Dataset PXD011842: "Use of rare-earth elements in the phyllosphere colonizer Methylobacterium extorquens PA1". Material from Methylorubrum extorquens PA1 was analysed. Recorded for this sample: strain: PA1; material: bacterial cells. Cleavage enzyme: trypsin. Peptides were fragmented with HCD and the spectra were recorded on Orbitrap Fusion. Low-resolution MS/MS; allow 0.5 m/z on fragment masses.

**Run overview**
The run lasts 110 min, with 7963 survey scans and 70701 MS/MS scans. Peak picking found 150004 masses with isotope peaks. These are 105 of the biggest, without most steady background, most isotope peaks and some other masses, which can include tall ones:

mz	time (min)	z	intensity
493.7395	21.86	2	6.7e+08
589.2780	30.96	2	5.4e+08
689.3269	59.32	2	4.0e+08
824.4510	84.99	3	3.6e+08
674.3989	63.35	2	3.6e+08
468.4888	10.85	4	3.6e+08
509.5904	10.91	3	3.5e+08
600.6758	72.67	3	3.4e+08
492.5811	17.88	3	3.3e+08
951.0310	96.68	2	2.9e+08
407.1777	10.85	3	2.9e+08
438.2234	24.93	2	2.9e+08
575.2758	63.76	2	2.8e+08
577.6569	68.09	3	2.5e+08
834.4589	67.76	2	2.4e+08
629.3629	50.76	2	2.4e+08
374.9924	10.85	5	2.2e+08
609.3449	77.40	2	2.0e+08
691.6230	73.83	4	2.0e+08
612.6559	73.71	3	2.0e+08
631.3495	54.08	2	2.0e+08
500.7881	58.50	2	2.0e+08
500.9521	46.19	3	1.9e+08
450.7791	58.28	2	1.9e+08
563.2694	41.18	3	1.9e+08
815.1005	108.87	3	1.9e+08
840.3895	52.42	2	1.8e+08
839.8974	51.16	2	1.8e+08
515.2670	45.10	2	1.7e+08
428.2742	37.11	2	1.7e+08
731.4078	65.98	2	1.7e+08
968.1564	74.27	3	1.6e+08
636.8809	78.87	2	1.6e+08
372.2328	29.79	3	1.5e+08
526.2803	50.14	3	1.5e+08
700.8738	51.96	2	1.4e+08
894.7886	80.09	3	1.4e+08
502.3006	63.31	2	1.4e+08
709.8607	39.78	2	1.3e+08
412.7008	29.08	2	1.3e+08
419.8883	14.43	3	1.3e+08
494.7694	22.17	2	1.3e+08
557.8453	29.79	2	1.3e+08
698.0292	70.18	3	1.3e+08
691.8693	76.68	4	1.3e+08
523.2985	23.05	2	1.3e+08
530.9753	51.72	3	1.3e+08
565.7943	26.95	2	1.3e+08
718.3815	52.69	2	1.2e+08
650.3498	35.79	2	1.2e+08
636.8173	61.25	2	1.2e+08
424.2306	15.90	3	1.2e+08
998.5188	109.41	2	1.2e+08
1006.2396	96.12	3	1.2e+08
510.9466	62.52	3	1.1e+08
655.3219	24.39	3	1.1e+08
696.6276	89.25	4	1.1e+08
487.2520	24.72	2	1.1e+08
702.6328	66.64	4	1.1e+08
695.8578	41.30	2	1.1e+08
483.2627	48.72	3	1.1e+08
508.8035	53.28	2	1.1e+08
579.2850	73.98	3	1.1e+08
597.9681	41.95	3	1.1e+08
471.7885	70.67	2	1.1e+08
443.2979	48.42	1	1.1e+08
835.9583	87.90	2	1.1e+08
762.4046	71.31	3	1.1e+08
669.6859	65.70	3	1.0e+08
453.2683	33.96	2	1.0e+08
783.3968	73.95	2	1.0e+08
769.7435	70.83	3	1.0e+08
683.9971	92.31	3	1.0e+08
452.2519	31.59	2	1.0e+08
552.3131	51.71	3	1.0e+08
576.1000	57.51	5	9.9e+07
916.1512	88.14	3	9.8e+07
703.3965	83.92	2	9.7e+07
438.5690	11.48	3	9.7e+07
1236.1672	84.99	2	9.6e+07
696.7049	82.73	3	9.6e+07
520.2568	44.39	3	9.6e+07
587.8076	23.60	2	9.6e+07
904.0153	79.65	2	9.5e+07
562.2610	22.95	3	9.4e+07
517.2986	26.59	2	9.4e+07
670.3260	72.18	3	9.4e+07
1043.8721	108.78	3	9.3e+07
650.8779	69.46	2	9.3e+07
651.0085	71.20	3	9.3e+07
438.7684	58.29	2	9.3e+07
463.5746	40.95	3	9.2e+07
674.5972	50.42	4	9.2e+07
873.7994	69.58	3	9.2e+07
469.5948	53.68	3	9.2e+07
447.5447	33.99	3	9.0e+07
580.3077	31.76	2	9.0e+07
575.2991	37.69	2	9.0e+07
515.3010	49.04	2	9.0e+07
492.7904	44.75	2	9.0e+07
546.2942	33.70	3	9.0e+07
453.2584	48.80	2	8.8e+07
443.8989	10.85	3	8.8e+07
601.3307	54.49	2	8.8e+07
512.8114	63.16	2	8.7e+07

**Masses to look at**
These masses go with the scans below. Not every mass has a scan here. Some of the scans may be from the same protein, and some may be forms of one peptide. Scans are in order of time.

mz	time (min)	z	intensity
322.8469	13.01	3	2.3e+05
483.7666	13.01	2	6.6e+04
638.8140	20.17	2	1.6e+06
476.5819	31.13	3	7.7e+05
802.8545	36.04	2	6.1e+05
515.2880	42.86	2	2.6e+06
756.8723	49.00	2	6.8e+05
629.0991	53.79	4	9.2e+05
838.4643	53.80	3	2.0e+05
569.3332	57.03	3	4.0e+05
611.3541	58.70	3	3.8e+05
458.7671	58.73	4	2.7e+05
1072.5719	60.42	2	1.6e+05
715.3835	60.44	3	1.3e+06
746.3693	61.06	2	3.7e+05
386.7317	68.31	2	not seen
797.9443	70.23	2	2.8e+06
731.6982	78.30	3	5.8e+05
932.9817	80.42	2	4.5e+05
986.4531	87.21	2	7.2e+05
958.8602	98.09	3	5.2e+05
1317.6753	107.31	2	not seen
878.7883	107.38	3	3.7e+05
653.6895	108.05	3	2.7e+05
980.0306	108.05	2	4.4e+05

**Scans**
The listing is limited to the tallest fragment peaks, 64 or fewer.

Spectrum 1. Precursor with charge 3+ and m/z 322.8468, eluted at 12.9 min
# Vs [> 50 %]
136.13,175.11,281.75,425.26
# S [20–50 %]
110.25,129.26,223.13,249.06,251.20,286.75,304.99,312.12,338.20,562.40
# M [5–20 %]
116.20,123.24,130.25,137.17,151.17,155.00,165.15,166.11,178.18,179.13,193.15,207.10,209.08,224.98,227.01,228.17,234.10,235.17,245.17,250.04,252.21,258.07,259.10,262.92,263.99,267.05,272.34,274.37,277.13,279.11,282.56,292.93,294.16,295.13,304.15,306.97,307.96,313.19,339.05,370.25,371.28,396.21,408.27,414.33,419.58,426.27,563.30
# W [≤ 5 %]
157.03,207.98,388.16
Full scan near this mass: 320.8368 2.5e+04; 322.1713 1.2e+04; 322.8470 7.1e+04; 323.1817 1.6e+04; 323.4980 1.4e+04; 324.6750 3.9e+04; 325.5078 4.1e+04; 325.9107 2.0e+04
Peptide: GAYLHIHR
Reliability: 99%
Fragment ions:
110.25  imm. H
129.26  b2
136.13  imm. Y
175.11  y1
281.75  y4++
295.13  y2-NH3
304.15  y7+++
312.12  y2
338.20  y5++
425.26  y3
426.27  y3 isotope
562.40  y4
563.30  y4 isotope

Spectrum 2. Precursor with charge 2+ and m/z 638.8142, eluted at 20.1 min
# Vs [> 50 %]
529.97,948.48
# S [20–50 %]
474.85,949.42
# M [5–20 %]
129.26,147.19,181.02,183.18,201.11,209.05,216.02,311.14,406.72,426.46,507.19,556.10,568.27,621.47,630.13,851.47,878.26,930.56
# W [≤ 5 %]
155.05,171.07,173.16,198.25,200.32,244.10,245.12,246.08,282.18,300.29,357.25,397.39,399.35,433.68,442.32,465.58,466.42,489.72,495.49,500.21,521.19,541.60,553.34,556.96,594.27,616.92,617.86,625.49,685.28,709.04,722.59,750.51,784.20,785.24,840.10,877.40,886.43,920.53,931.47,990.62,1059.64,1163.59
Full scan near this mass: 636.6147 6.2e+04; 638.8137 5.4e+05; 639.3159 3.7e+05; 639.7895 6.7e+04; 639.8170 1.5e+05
Peptide: ISQPTENC(cam)TVK
Reliability: 99%
Fragment ions:
129.26  y1-H2O
147.19  y1
173.16  a2
183.18  b2-H2O
201.11  b2
311.14  b3-H2O or y5++
474.85  y8++
507.19  y4
529.97  y9-H2O++
621.47  y5
630.13  prec-H2O++
750.51  y6
851.47  y7
930.56  b8
948.48  y8
949.42  y8 isotope
1059.64  y9-NH3
1163.59  y10

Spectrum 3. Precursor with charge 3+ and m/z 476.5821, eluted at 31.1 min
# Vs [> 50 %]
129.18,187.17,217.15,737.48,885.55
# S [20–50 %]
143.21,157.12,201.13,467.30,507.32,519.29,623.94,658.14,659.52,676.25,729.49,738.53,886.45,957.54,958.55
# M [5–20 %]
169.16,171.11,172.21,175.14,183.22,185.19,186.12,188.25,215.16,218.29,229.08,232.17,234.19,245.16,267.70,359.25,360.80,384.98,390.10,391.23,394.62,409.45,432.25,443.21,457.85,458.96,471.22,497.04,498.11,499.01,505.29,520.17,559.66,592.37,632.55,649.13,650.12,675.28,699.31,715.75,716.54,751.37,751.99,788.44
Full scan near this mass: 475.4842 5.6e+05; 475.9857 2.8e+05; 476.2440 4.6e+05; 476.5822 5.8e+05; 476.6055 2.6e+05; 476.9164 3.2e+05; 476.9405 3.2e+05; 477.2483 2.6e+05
Peptide: LDGGKPMPLSAEGR
Reliability: 99%
Fragment ions:
157.12  y1-H2O
175.14  y1
201.13  a2
215.16  y2-NH3
229.08  b2
232.17  y2
432.25  y4
519.29  y5
520.17  y5 isotope
658.14  y13++
699.31  b7
729.49  y7
957.54  y9
958.55  y9 isotope

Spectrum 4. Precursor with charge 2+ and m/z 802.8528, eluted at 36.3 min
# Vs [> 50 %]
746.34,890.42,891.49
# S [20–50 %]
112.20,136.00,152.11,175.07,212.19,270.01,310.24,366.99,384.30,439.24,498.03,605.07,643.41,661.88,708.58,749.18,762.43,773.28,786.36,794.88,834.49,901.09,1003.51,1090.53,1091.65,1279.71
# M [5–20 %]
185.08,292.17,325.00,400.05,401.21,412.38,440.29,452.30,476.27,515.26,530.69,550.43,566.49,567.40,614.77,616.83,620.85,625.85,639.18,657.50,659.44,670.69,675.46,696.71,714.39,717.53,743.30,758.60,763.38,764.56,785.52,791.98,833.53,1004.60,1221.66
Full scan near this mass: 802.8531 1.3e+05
Peptide: NPDGMSLGASAENGER
Reliability: 99%
Fragment ions:
175.07  y1
212.19  b2
384.30  b4
515.26  b5
675.46  y6
762.43  y7
763.38  y7 isotope
833.53  y8
890.42  y9
1003.51  y10
1004.60  y10 isotope
1090.53  y11
1091.65  y11 isotope
1221.66  y12

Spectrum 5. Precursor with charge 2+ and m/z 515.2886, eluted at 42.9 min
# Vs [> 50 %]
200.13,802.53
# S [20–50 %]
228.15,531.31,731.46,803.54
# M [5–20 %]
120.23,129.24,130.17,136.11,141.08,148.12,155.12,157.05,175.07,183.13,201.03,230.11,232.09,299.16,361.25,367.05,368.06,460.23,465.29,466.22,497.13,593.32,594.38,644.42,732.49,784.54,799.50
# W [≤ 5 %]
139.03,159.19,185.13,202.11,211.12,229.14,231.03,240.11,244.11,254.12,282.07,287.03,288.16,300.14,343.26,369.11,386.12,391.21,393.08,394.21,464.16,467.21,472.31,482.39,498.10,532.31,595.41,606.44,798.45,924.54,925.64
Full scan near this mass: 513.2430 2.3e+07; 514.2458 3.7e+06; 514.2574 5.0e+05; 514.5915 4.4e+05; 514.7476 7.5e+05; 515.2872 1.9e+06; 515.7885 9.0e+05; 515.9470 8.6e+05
Peptide: NIASLAVEGR
Reliability: 99%
Fragment ions:
175.07  y1
200.13  a2
211.12  b2-NH3
228.15  b2
232.09  y2
282.07  b3-NH3
299.16  b3
343.26  y3-H2O
361.25  y3
460.23  y4
531.31  y5
532.31  y5 isotope
644.42  y6
731.46  y7
732.49  y7 isotope
784.54  y8-H2O
798.45  b8
802.53  y8
803.54  y8 isotope

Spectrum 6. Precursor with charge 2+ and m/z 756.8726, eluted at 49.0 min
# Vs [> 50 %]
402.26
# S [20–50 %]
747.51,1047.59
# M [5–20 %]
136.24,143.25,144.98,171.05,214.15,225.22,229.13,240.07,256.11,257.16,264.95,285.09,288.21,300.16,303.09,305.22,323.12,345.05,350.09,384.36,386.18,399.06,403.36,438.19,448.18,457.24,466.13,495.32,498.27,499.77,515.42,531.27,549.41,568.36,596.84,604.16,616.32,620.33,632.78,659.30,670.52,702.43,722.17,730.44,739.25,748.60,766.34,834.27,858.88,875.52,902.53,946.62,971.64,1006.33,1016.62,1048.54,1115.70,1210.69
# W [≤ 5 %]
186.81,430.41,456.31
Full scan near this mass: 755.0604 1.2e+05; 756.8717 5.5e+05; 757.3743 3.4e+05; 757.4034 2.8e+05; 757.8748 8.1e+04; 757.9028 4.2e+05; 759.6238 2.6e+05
Peptide: SGSAYTAQMTLPGTK
Reliability: 99%
Fragment ions:
136.24  imm. Y
144.98  b2
214.15  b3-H2O
285.09  b4-H2O
288.21  y3-NH3
303.09  b4
305.22  y3
384.36  y4-H2O
402.26  y4
403.36  y4 isotope
448.18  b5-H2O
466.13  b5
498.27  y5-NH3
515.42  y5
549.41  b6-H2O
596.84  y11-H2O++
616.32  y6
620.33  b7-H2O
730.44  y7-NH3
747.51  y7
748.60  y7 isotope
766.34  b8
875.52  y8
946.62  y9
1047.59  y10
1048.54  y10 isotope
1210.69  y11

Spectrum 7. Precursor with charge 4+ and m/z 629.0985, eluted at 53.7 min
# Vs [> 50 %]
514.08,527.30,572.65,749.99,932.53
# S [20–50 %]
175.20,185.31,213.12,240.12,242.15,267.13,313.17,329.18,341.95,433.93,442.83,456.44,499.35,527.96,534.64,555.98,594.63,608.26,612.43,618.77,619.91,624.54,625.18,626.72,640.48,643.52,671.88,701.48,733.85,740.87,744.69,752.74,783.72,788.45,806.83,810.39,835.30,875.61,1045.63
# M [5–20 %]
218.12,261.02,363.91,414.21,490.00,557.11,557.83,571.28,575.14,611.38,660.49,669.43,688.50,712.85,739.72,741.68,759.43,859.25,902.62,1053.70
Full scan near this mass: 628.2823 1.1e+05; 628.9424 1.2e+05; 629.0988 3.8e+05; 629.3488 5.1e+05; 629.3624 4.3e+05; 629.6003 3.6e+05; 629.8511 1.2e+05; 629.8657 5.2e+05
Peptide: LQKGETFLVHGGSSGIGTTAIQIAK
Reliability: 90%
Fragment ions:
218.12  y2
242.15  b2
329.18  b6++
572.65  y5
643.52  y6
744.69  y7
806.83  b16++
835.30  b17++
902.62  y9

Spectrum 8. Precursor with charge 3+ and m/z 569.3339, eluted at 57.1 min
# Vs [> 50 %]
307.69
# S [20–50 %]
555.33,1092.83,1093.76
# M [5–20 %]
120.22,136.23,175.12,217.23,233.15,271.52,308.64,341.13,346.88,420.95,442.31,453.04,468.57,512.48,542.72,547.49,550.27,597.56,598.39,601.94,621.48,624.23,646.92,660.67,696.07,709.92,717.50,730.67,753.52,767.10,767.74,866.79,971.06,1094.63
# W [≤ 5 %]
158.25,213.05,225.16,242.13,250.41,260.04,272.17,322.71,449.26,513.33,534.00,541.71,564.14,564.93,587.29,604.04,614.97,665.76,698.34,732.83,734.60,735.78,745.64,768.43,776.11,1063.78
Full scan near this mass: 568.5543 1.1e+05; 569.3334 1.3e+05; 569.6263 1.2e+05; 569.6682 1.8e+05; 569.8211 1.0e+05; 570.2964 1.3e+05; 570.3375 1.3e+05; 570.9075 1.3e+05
Peptide: WRRDPEIGVPLVLR
Reliability: 99%
Fragment ions:
158.25  y1-NH3
175.12  y1
307.69  b4++
555.33  b9++
597.56  y5
598.39  y5 isotope
604.04  b10++
660.67  b11++
709.92  b12++
753.52  y7
866.79  y8
1092.83  y10

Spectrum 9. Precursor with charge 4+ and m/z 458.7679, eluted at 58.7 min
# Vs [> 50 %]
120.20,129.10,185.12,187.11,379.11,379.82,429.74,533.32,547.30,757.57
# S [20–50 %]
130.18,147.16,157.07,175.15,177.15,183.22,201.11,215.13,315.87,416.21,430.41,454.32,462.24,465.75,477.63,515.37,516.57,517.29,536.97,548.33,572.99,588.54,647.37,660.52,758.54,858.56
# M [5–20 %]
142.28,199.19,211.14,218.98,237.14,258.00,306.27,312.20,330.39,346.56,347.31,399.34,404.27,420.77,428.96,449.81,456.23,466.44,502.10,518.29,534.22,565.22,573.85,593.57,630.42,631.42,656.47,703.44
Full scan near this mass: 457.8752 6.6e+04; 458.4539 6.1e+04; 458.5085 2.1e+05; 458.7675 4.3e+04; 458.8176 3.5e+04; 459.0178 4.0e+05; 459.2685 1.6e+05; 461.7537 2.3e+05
Peptide: GFKAENLTLTPIMLKR
Reliability: 99%
Fragment ions:
120.20  imm. F
157.07  y1-H2O
175.15  y1
177.15  a2
187.11  b2-H2O
399.34  y3-NH3
404.27  b4
416.21  y3
515.37  b5-H2O
533.32  b5
534.22  b5 isotope
536.97  y9++
547.30  y4
548.33  y4 isotope
593.57  y10++
630.42  b6-NH3
647.37  b6
660.52  y5
757.57  y6
758.54  y6 isotope
858.56  y7

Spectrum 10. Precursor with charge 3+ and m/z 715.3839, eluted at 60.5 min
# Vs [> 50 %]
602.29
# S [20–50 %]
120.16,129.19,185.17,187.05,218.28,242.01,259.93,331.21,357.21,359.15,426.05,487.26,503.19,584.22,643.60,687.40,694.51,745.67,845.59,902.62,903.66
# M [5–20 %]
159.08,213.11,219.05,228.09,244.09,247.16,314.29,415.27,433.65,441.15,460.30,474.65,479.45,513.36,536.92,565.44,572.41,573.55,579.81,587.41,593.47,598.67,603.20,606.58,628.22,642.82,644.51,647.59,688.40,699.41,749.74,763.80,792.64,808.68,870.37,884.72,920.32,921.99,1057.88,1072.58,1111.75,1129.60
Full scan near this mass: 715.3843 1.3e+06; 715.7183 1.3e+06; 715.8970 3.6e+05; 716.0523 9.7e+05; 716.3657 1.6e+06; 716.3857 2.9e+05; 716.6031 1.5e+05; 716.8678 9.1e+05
Relative to scan 7, the neutral mass is about 369.24 Da lighter. Shared peaks include that scan's y2, y5, y6 and y9.
Peptide: GETFLVHGGSSGIGTTAIQIAK
Reliability: 90%
Fragment ions:
120.16  imm. F
129.19  y1-H2O
159.08  a2
187.05  b2
218.28  y2
314.29  y3-NH3
331.21  y3
536.92  y11++ or b11++
565.44  b12++
572.41  y5
643.60  y6
644.51  y6 isotope
647.59  b6 or y20-H2O+++
749.74  y16++
845.59  y8
902.62  y9
903.66  y9 isotope
1072.58  b11 or y11
1129.60  b12

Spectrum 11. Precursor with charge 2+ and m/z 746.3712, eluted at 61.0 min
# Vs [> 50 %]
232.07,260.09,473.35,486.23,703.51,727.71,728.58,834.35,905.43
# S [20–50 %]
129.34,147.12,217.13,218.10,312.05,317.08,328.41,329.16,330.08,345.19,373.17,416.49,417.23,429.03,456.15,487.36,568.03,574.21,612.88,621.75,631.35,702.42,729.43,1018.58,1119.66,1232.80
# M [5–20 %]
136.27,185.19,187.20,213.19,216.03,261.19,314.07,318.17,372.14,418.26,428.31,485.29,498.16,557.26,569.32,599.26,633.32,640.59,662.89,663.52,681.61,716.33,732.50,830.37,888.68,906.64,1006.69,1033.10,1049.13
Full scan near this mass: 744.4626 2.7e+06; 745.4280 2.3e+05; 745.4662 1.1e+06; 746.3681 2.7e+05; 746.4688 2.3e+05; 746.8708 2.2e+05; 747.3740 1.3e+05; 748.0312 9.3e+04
Peptide: C(cam)VLTLAMETGPSGR
Reliability: 99%
Fragment ions:
232.07  y2 or a2
260.09  b2
345.19  a3
373.17  b3
416.49  y4
456.15  b4-H2O or y5-NH3
473.35  y5
557.26  y6-NH3
569.32  b5-H2O
574.21  y6
640.59  b6-H2O
703.51  y7
834.35  y8
905.43  y9
1018.58  y10
1119.66  y11
1232.80  y12

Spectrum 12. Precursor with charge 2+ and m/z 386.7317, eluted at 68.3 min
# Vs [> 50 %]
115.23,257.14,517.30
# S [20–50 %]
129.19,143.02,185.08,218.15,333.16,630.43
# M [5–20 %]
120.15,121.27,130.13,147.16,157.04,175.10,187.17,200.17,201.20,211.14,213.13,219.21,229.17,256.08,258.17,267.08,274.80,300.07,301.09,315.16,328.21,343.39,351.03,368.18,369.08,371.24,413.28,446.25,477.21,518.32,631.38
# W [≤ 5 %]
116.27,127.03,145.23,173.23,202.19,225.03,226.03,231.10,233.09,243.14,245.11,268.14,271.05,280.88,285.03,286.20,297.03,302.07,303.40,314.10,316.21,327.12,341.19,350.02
Peptide: AAIAEGLK
Reliability: 65%
Fragment ions:
115.23  a2
129.19  y1-H2O
143.02  b2
147.16  y1
243.14  y2-NH3
256.08  b3
327.12  b4
446.25  y4
517.30  y5
518.32  y5 isotope
630.43  y6
631.38  y6 isotope

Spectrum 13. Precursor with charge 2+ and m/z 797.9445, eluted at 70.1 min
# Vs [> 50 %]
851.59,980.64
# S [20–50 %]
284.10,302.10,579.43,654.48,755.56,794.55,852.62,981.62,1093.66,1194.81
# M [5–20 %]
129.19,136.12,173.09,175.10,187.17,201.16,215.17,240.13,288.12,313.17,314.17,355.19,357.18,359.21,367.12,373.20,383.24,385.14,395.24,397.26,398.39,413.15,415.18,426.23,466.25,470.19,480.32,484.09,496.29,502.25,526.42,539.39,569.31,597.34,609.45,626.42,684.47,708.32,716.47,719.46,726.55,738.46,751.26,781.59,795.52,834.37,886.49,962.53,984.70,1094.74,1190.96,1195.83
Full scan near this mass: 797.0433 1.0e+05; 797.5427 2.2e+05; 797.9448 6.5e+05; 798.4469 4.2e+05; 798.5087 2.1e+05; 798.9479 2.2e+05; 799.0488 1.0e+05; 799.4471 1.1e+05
Peptide: AETVTIEGPAGPLALR
Reliability: 99%
Fragment ions:
173.09  a2
175.10  y1
201.16  b2
284.10  b3-H2O
288.12  y2
302.10  b3
359.21  y3
373.20  a4
383.24  b4-H2O
426.23  y9++
502.25  b5
569.31  y5
597.34  b6-H2O
609.45  y6-NH3
626.42  y6
716.47  a7
726.55  b7-H2O
794.55  y8
795.52  y8 isotope
851.59  y9
852.62  y9 isotope
962.53  y10-H2O
980.64  y10
981.62  y10 isotope
1093.66  y11
1094.74  y11 isotope
1194.81  y12
1195.83  y12 isotope

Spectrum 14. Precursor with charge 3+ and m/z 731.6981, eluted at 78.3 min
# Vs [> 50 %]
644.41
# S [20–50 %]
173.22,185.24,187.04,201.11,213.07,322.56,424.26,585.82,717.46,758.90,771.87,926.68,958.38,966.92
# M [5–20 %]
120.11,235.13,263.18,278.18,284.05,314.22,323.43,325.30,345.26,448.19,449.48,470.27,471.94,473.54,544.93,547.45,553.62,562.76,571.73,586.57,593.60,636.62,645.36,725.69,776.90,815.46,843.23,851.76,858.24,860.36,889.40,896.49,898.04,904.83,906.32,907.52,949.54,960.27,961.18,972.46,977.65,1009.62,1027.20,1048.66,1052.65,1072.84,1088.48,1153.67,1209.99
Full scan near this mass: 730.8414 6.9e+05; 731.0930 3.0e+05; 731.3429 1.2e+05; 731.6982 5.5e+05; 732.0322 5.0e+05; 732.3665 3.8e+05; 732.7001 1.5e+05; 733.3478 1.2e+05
Peptide: VLADC(cam)RDSGITVFDPVSWR
Reliability: 99%
Fragment ions:
120.11  imm. F
185.24  a2
213.07  b2
284.05  b3
322.56  y5++
448.19  y3
553.62  y9++
585.82  b11-H2O++
644.41  y5 or b12++
725.69  prec-H2O+++
898.04  y15++
906.32  y7

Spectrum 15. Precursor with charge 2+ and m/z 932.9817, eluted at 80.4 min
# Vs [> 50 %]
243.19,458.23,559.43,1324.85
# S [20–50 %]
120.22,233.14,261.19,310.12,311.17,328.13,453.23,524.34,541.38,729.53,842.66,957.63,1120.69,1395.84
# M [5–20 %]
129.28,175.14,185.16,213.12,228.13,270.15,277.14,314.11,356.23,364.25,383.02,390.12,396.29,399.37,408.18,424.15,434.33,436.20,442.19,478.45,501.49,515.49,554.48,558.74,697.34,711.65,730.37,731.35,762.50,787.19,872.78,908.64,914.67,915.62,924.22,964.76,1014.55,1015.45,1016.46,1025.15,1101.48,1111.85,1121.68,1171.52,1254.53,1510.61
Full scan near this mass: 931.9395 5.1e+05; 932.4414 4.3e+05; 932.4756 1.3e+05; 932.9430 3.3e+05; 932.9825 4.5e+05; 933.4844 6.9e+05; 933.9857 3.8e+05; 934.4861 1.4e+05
Peptide: GANLNAGFYDLGLTPSVR
Reliability: 99%
Fragment ions:
120.22  imm. F
129.28  b2
175.14  y1
243.19  b3
356.23  b4
453.23  b5-NH3
458.23  y4
524.34  b6-NH3
541.38  b6
559.43  y5
729.53  y7
730.37  y7 isotope
842.66  y8
908.64  b9
924.22  prec-H2O++
957.63  y9
1120.69  y10
1121.68  y10 isotope
1324.85  y12
1395.84  y13

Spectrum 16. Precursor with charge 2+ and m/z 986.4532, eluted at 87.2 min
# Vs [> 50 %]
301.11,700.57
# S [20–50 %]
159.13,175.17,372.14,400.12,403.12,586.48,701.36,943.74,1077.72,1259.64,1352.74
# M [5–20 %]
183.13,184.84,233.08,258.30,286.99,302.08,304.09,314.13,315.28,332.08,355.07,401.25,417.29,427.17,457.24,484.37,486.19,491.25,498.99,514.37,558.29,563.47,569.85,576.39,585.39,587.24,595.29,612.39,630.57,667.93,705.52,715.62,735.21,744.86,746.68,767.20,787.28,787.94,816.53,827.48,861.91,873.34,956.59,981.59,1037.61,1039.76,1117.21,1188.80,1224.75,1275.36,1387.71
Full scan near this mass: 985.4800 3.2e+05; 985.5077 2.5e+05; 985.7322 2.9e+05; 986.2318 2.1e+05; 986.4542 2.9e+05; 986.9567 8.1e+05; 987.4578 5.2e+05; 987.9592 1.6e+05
Peptide: GGWVWGAADEQDPWLER
Reliability: 99%
Fragment ions:
159.13  imm. W
175.17  y1
301.11  b3
304.09  y2
372.14  a4
400.12  b4
417.29  y3
558.29  a5
585.39  y4-H2O or y9-H2O++
586.48  b5
700.57  y5
943.74  y7

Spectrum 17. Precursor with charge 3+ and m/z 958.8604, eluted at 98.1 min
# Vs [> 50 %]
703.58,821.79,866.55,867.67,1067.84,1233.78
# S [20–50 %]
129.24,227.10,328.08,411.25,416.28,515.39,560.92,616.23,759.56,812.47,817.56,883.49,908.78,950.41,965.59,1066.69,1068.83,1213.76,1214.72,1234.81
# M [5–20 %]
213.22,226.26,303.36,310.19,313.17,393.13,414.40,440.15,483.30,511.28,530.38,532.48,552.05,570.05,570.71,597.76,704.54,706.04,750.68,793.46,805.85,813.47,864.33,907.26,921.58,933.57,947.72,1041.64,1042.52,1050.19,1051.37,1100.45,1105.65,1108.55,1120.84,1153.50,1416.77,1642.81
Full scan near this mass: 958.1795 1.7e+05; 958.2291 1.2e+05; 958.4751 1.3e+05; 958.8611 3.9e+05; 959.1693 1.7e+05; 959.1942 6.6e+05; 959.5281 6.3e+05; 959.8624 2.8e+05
Peptide: KPGPLSLVEAAGLPETTFTVYSTVIQR
Reliability: 99%
Fragment ions:
226.26  b2
303.36  y2
416.28  y3
483.30  y8++
515.39  y4
532.48  b11++
560.92  b12++
703.58  y6
704.54  y6 isotope
812.47  y14-H2O++
821.79  y14++
866.55  y7
867.67  y7 isotope
921.58  b9
965.59  y8
1042.52  y19++
1066.69  y9
1213.76  y10
1214.72  y10 isotope
1233.78  b13
1234.81  b13 isotope

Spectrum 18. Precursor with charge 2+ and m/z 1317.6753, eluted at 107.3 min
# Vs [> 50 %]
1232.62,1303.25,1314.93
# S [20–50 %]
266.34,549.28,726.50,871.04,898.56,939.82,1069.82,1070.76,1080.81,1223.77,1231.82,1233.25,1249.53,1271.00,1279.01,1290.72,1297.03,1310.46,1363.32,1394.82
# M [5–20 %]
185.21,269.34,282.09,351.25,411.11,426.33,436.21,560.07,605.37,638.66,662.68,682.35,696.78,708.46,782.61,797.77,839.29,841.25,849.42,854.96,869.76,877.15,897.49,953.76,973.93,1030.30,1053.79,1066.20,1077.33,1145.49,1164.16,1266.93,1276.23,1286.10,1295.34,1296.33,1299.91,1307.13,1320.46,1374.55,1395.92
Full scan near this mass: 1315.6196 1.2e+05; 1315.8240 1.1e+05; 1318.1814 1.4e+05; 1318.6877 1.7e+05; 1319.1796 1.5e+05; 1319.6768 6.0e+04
Peptide: GLPPALFTVGTADPLLDDTLYMSAR
Reliability: 90%
Fragment ions:
436.21  b5
549.28  b6
953.76  b10
1232.62  y23++
1394.82  y12
1395.92  y12 isotope

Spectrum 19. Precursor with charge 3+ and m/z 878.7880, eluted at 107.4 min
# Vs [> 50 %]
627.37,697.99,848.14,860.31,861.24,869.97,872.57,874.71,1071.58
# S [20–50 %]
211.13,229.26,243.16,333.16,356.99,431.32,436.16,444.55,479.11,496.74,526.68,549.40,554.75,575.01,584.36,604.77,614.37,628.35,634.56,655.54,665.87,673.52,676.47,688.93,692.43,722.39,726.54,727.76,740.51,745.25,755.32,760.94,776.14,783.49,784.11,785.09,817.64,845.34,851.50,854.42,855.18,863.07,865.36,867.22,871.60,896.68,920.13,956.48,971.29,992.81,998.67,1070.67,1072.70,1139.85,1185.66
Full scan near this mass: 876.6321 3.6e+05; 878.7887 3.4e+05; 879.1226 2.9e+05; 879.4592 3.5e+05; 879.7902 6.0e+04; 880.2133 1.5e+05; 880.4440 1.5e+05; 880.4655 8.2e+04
Peptide: GLPPALFTVGTADPLLDDTLYMSAR
Reliability: 90%
Fragment ions:
229.26  y2-NH3
333.16  y3
479.11  y8++
549.40  b6
627.37  y5
628.35  y5 isotope
688.93  y12-H2O++
697.99  y12++
740.51  y6
755.32  y13++
869.97  y16++
896.68  b9
956.48  y8
1071.58  y9
1072.70  y9 isotope

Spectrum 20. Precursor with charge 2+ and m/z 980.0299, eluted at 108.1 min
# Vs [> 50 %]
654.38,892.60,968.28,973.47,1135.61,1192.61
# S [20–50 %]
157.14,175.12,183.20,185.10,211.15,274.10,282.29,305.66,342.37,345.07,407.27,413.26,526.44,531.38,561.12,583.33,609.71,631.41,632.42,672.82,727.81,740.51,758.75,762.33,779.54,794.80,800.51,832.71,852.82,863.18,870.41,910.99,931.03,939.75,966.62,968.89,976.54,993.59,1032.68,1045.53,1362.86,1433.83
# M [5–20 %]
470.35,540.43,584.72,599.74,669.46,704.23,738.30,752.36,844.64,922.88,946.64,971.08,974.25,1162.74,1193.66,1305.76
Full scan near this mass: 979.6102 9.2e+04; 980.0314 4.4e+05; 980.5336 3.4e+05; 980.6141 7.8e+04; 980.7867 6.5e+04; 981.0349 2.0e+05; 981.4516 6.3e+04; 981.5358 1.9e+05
Peptide: ALPLMAGIGGWLFTGEGLR
Reliability: 98%
Fragment ions:
157.14  a2 or y1-H2O
175.12  y1
185.10  b2
282.29  b3
345.07  y3
526.44  b5
531.38  y5
632.42  y6
654.38  b7
779.54  y7
892.60  y8
971.08  prec-H2O++
1135.61  y10
1162.74  b12-H2O
1192.61  y11
1193.66  y11 isotope
1305.76  y12
1362.86  y13
1433.83  y14

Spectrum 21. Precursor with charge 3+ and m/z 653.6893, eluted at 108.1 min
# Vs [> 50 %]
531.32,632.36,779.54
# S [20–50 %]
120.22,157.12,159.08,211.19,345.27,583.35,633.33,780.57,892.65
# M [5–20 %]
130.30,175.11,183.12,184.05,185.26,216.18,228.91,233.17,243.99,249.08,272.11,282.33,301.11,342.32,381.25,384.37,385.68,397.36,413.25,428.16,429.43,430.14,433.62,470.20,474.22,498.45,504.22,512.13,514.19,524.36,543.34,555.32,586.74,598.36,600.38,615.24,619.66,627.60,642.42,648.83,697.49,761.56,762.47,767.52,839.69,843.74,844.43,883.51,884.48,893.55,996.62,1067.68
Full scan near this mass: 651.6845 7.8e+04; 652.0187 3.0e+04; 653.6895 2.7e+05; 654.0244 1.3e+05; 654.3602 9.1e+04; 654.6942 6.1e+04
The same neutral mass as scan 20, in a different charge state and at about the same time. Recurring here: scan 20's b3, y1, y3, y5, y6, y7 and y8.
Peptide: ALPLMAGIGGWLFTGEGLR
Reliability: 99%
Fragment ions:
120.22  imm. F
157.12  a2 or y1-H2O
159.08  imm. W
175.11  y1
282.33  b3
345.27  y3
474.22  y4
531.32  y5
632.36  y6
633.33  y6 isotope
767.52  b8
779.54  y7
780.57  y7 isotope
839.69  y16++
892.65  y8
893.55  y8 isotope
1067.68  b11

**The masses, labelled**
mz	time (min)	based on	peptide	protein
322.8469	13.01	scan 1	GAYLHIHR	Alpha/beta hydrolase (A0A1S1P948)
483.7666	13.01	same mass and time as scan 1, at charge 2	GAYLHIHR	Alpha/beta hydrolase (A0A1S1P948)
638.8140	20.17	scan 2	ISQPTENC(cam)TVK	Uncharacterized protein (A0AAX3WAP3)
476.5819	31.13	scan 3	LDGGKPMPLSAEGR	Uncharacterized protein (A0AAX3WAP3)
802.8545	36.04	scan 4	NPDGMSLGASAENGER	AprI/Inh family metalloprotease inhibitor (A0AAX3WE25)
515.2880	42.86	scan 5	NIASLAVEGR	NAD(P)H-quinone oxidoreductase (A0A1S1P2Y5)
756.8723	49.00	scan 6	SGSAYTAQMTLPGTK	Uncharacterized protein (A0AAX3WAP3)
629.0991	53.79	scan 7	LQKGETFLVHGGSSGIGTTAIQIAK	NAD(P)H-quinone oxidoreductase (A0A1S1P2Y5)
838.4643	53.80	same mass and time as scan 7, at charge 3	LQKGETFLVHGGSSGIGTTAIQIAK	NAD(P)H-quinone oxidoreductase (A0A1S1P2Y5)
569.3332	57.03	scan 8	WRRDPEIGVPLVLR	AprI/Inh family metalloprotease inhibitor (A0AAX3WE25)
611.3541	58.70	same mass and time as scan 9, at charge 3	GFKAENLTLTPIMLKR	NAD(P)H-quinone oxidoreductase (A0A1S1P2Y5)
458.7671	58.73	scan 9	GFKAENLTLTPIMLKR	NAD(P)H-quinone oxidoreductase (A0A1S1P2Y5)
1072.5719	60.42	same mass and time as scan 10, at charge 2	GETFLVHGGSSGIGTTAIQIAK	NAD(P)H-quinone oxidoreductase (A0A1S1P2Y5)
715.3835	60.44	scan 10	GETFLVHGGSSGIGTTAIQIAK	NAD(P)H-quinone oxidoreductase (A0A1S1P2Y5)
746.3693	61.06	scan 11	C(cam)VLTLAMETGPSGR	AprI/Inh family metalloprotease inhibitor (A0AAX3WE25)
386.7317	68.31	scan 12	AAIAEGLK (uncertain)	NAD(P)H-quinone oxidoreductase (A0A1S1P2Y5), if the peptide is right
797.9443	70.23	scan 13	AETVTIEGPAGPLALR	Alpha/beta hydrolase (A0A1S1P948)
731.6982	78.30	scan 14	VLADC(cam)RDSGITVFDPVSWR	AprI/Inh family metalloprotease inhibitor (A0AAX3WE25)
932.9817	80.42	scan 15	GANLNAGFYDLGLTPSVR	Alpha/beta hydrolase (A0A1S1P948)
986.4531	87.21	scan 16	GGWVWGAADEQDPWLER	Alpha/beta hydrolase (A0A1S1P948)
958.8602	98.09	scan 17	KPGPLSLVEAAGLPETTFTVYSTVIQR	a variant or close relative of NAD(P)H-quinone oxidoreductase (A0A1S1P2Y5)
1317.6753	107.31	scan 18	GLPPALFTVGTADPLLDDTLYMSAR	Alpha/beta hydrolase (A0A1S1P948)
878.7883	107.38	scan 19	GLPPALFTVGTADPLLDDTLYMSAR	Alpha/beta hydrolase (A0A1S1P948)
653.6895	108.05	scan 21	ALPLMAGIGGWLFTGEGLR	AprI/Inh family metalloprotease inhibitor (A0AAX3WE25)
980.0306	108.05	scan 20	ALPLMAGIGGWLFTGEGLR	AprI/Inh family metalloprotease inhibitor (A0AAX3WE25)

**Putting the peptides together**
- Scans 1, 13, 15, 16, 18 and 19: 5 peptides of Alpha/beta hydrolase (BK022_03185, A0A1S1P948, Methylorubrum extorquens). These scans cover residues 61-76, 86-110, 190-207 and 249-273 of its 316 residues.
- Scans 2, 3 and 6: 3 peptides of Uncharacterized protein (KEC54_16480, A0AAX3WAP3, Methylorubrum extorquens). These scans cover residues 142-181 of its 358 residues.
- Scans 4, 8, 11, 14, 20 and 21: 5 peptides of AprI/Inh family metalloprotease inhibitor (KEC54_25145, A0AAX3WE25, Methylorubrum extorquens). These scans cover residues 88-101, 112-130, 145-160, 242-260 and 286-299 of its 303 residues.
- Scans 5, 7, 9, 10 and 17: 5 peptides of NAD(P)H-quinone oxidoreductase (BK022_06115, A0A1S1P2Y5, Methylorubrum extorquens) or of its close relatives. Scan 12 may belong here too.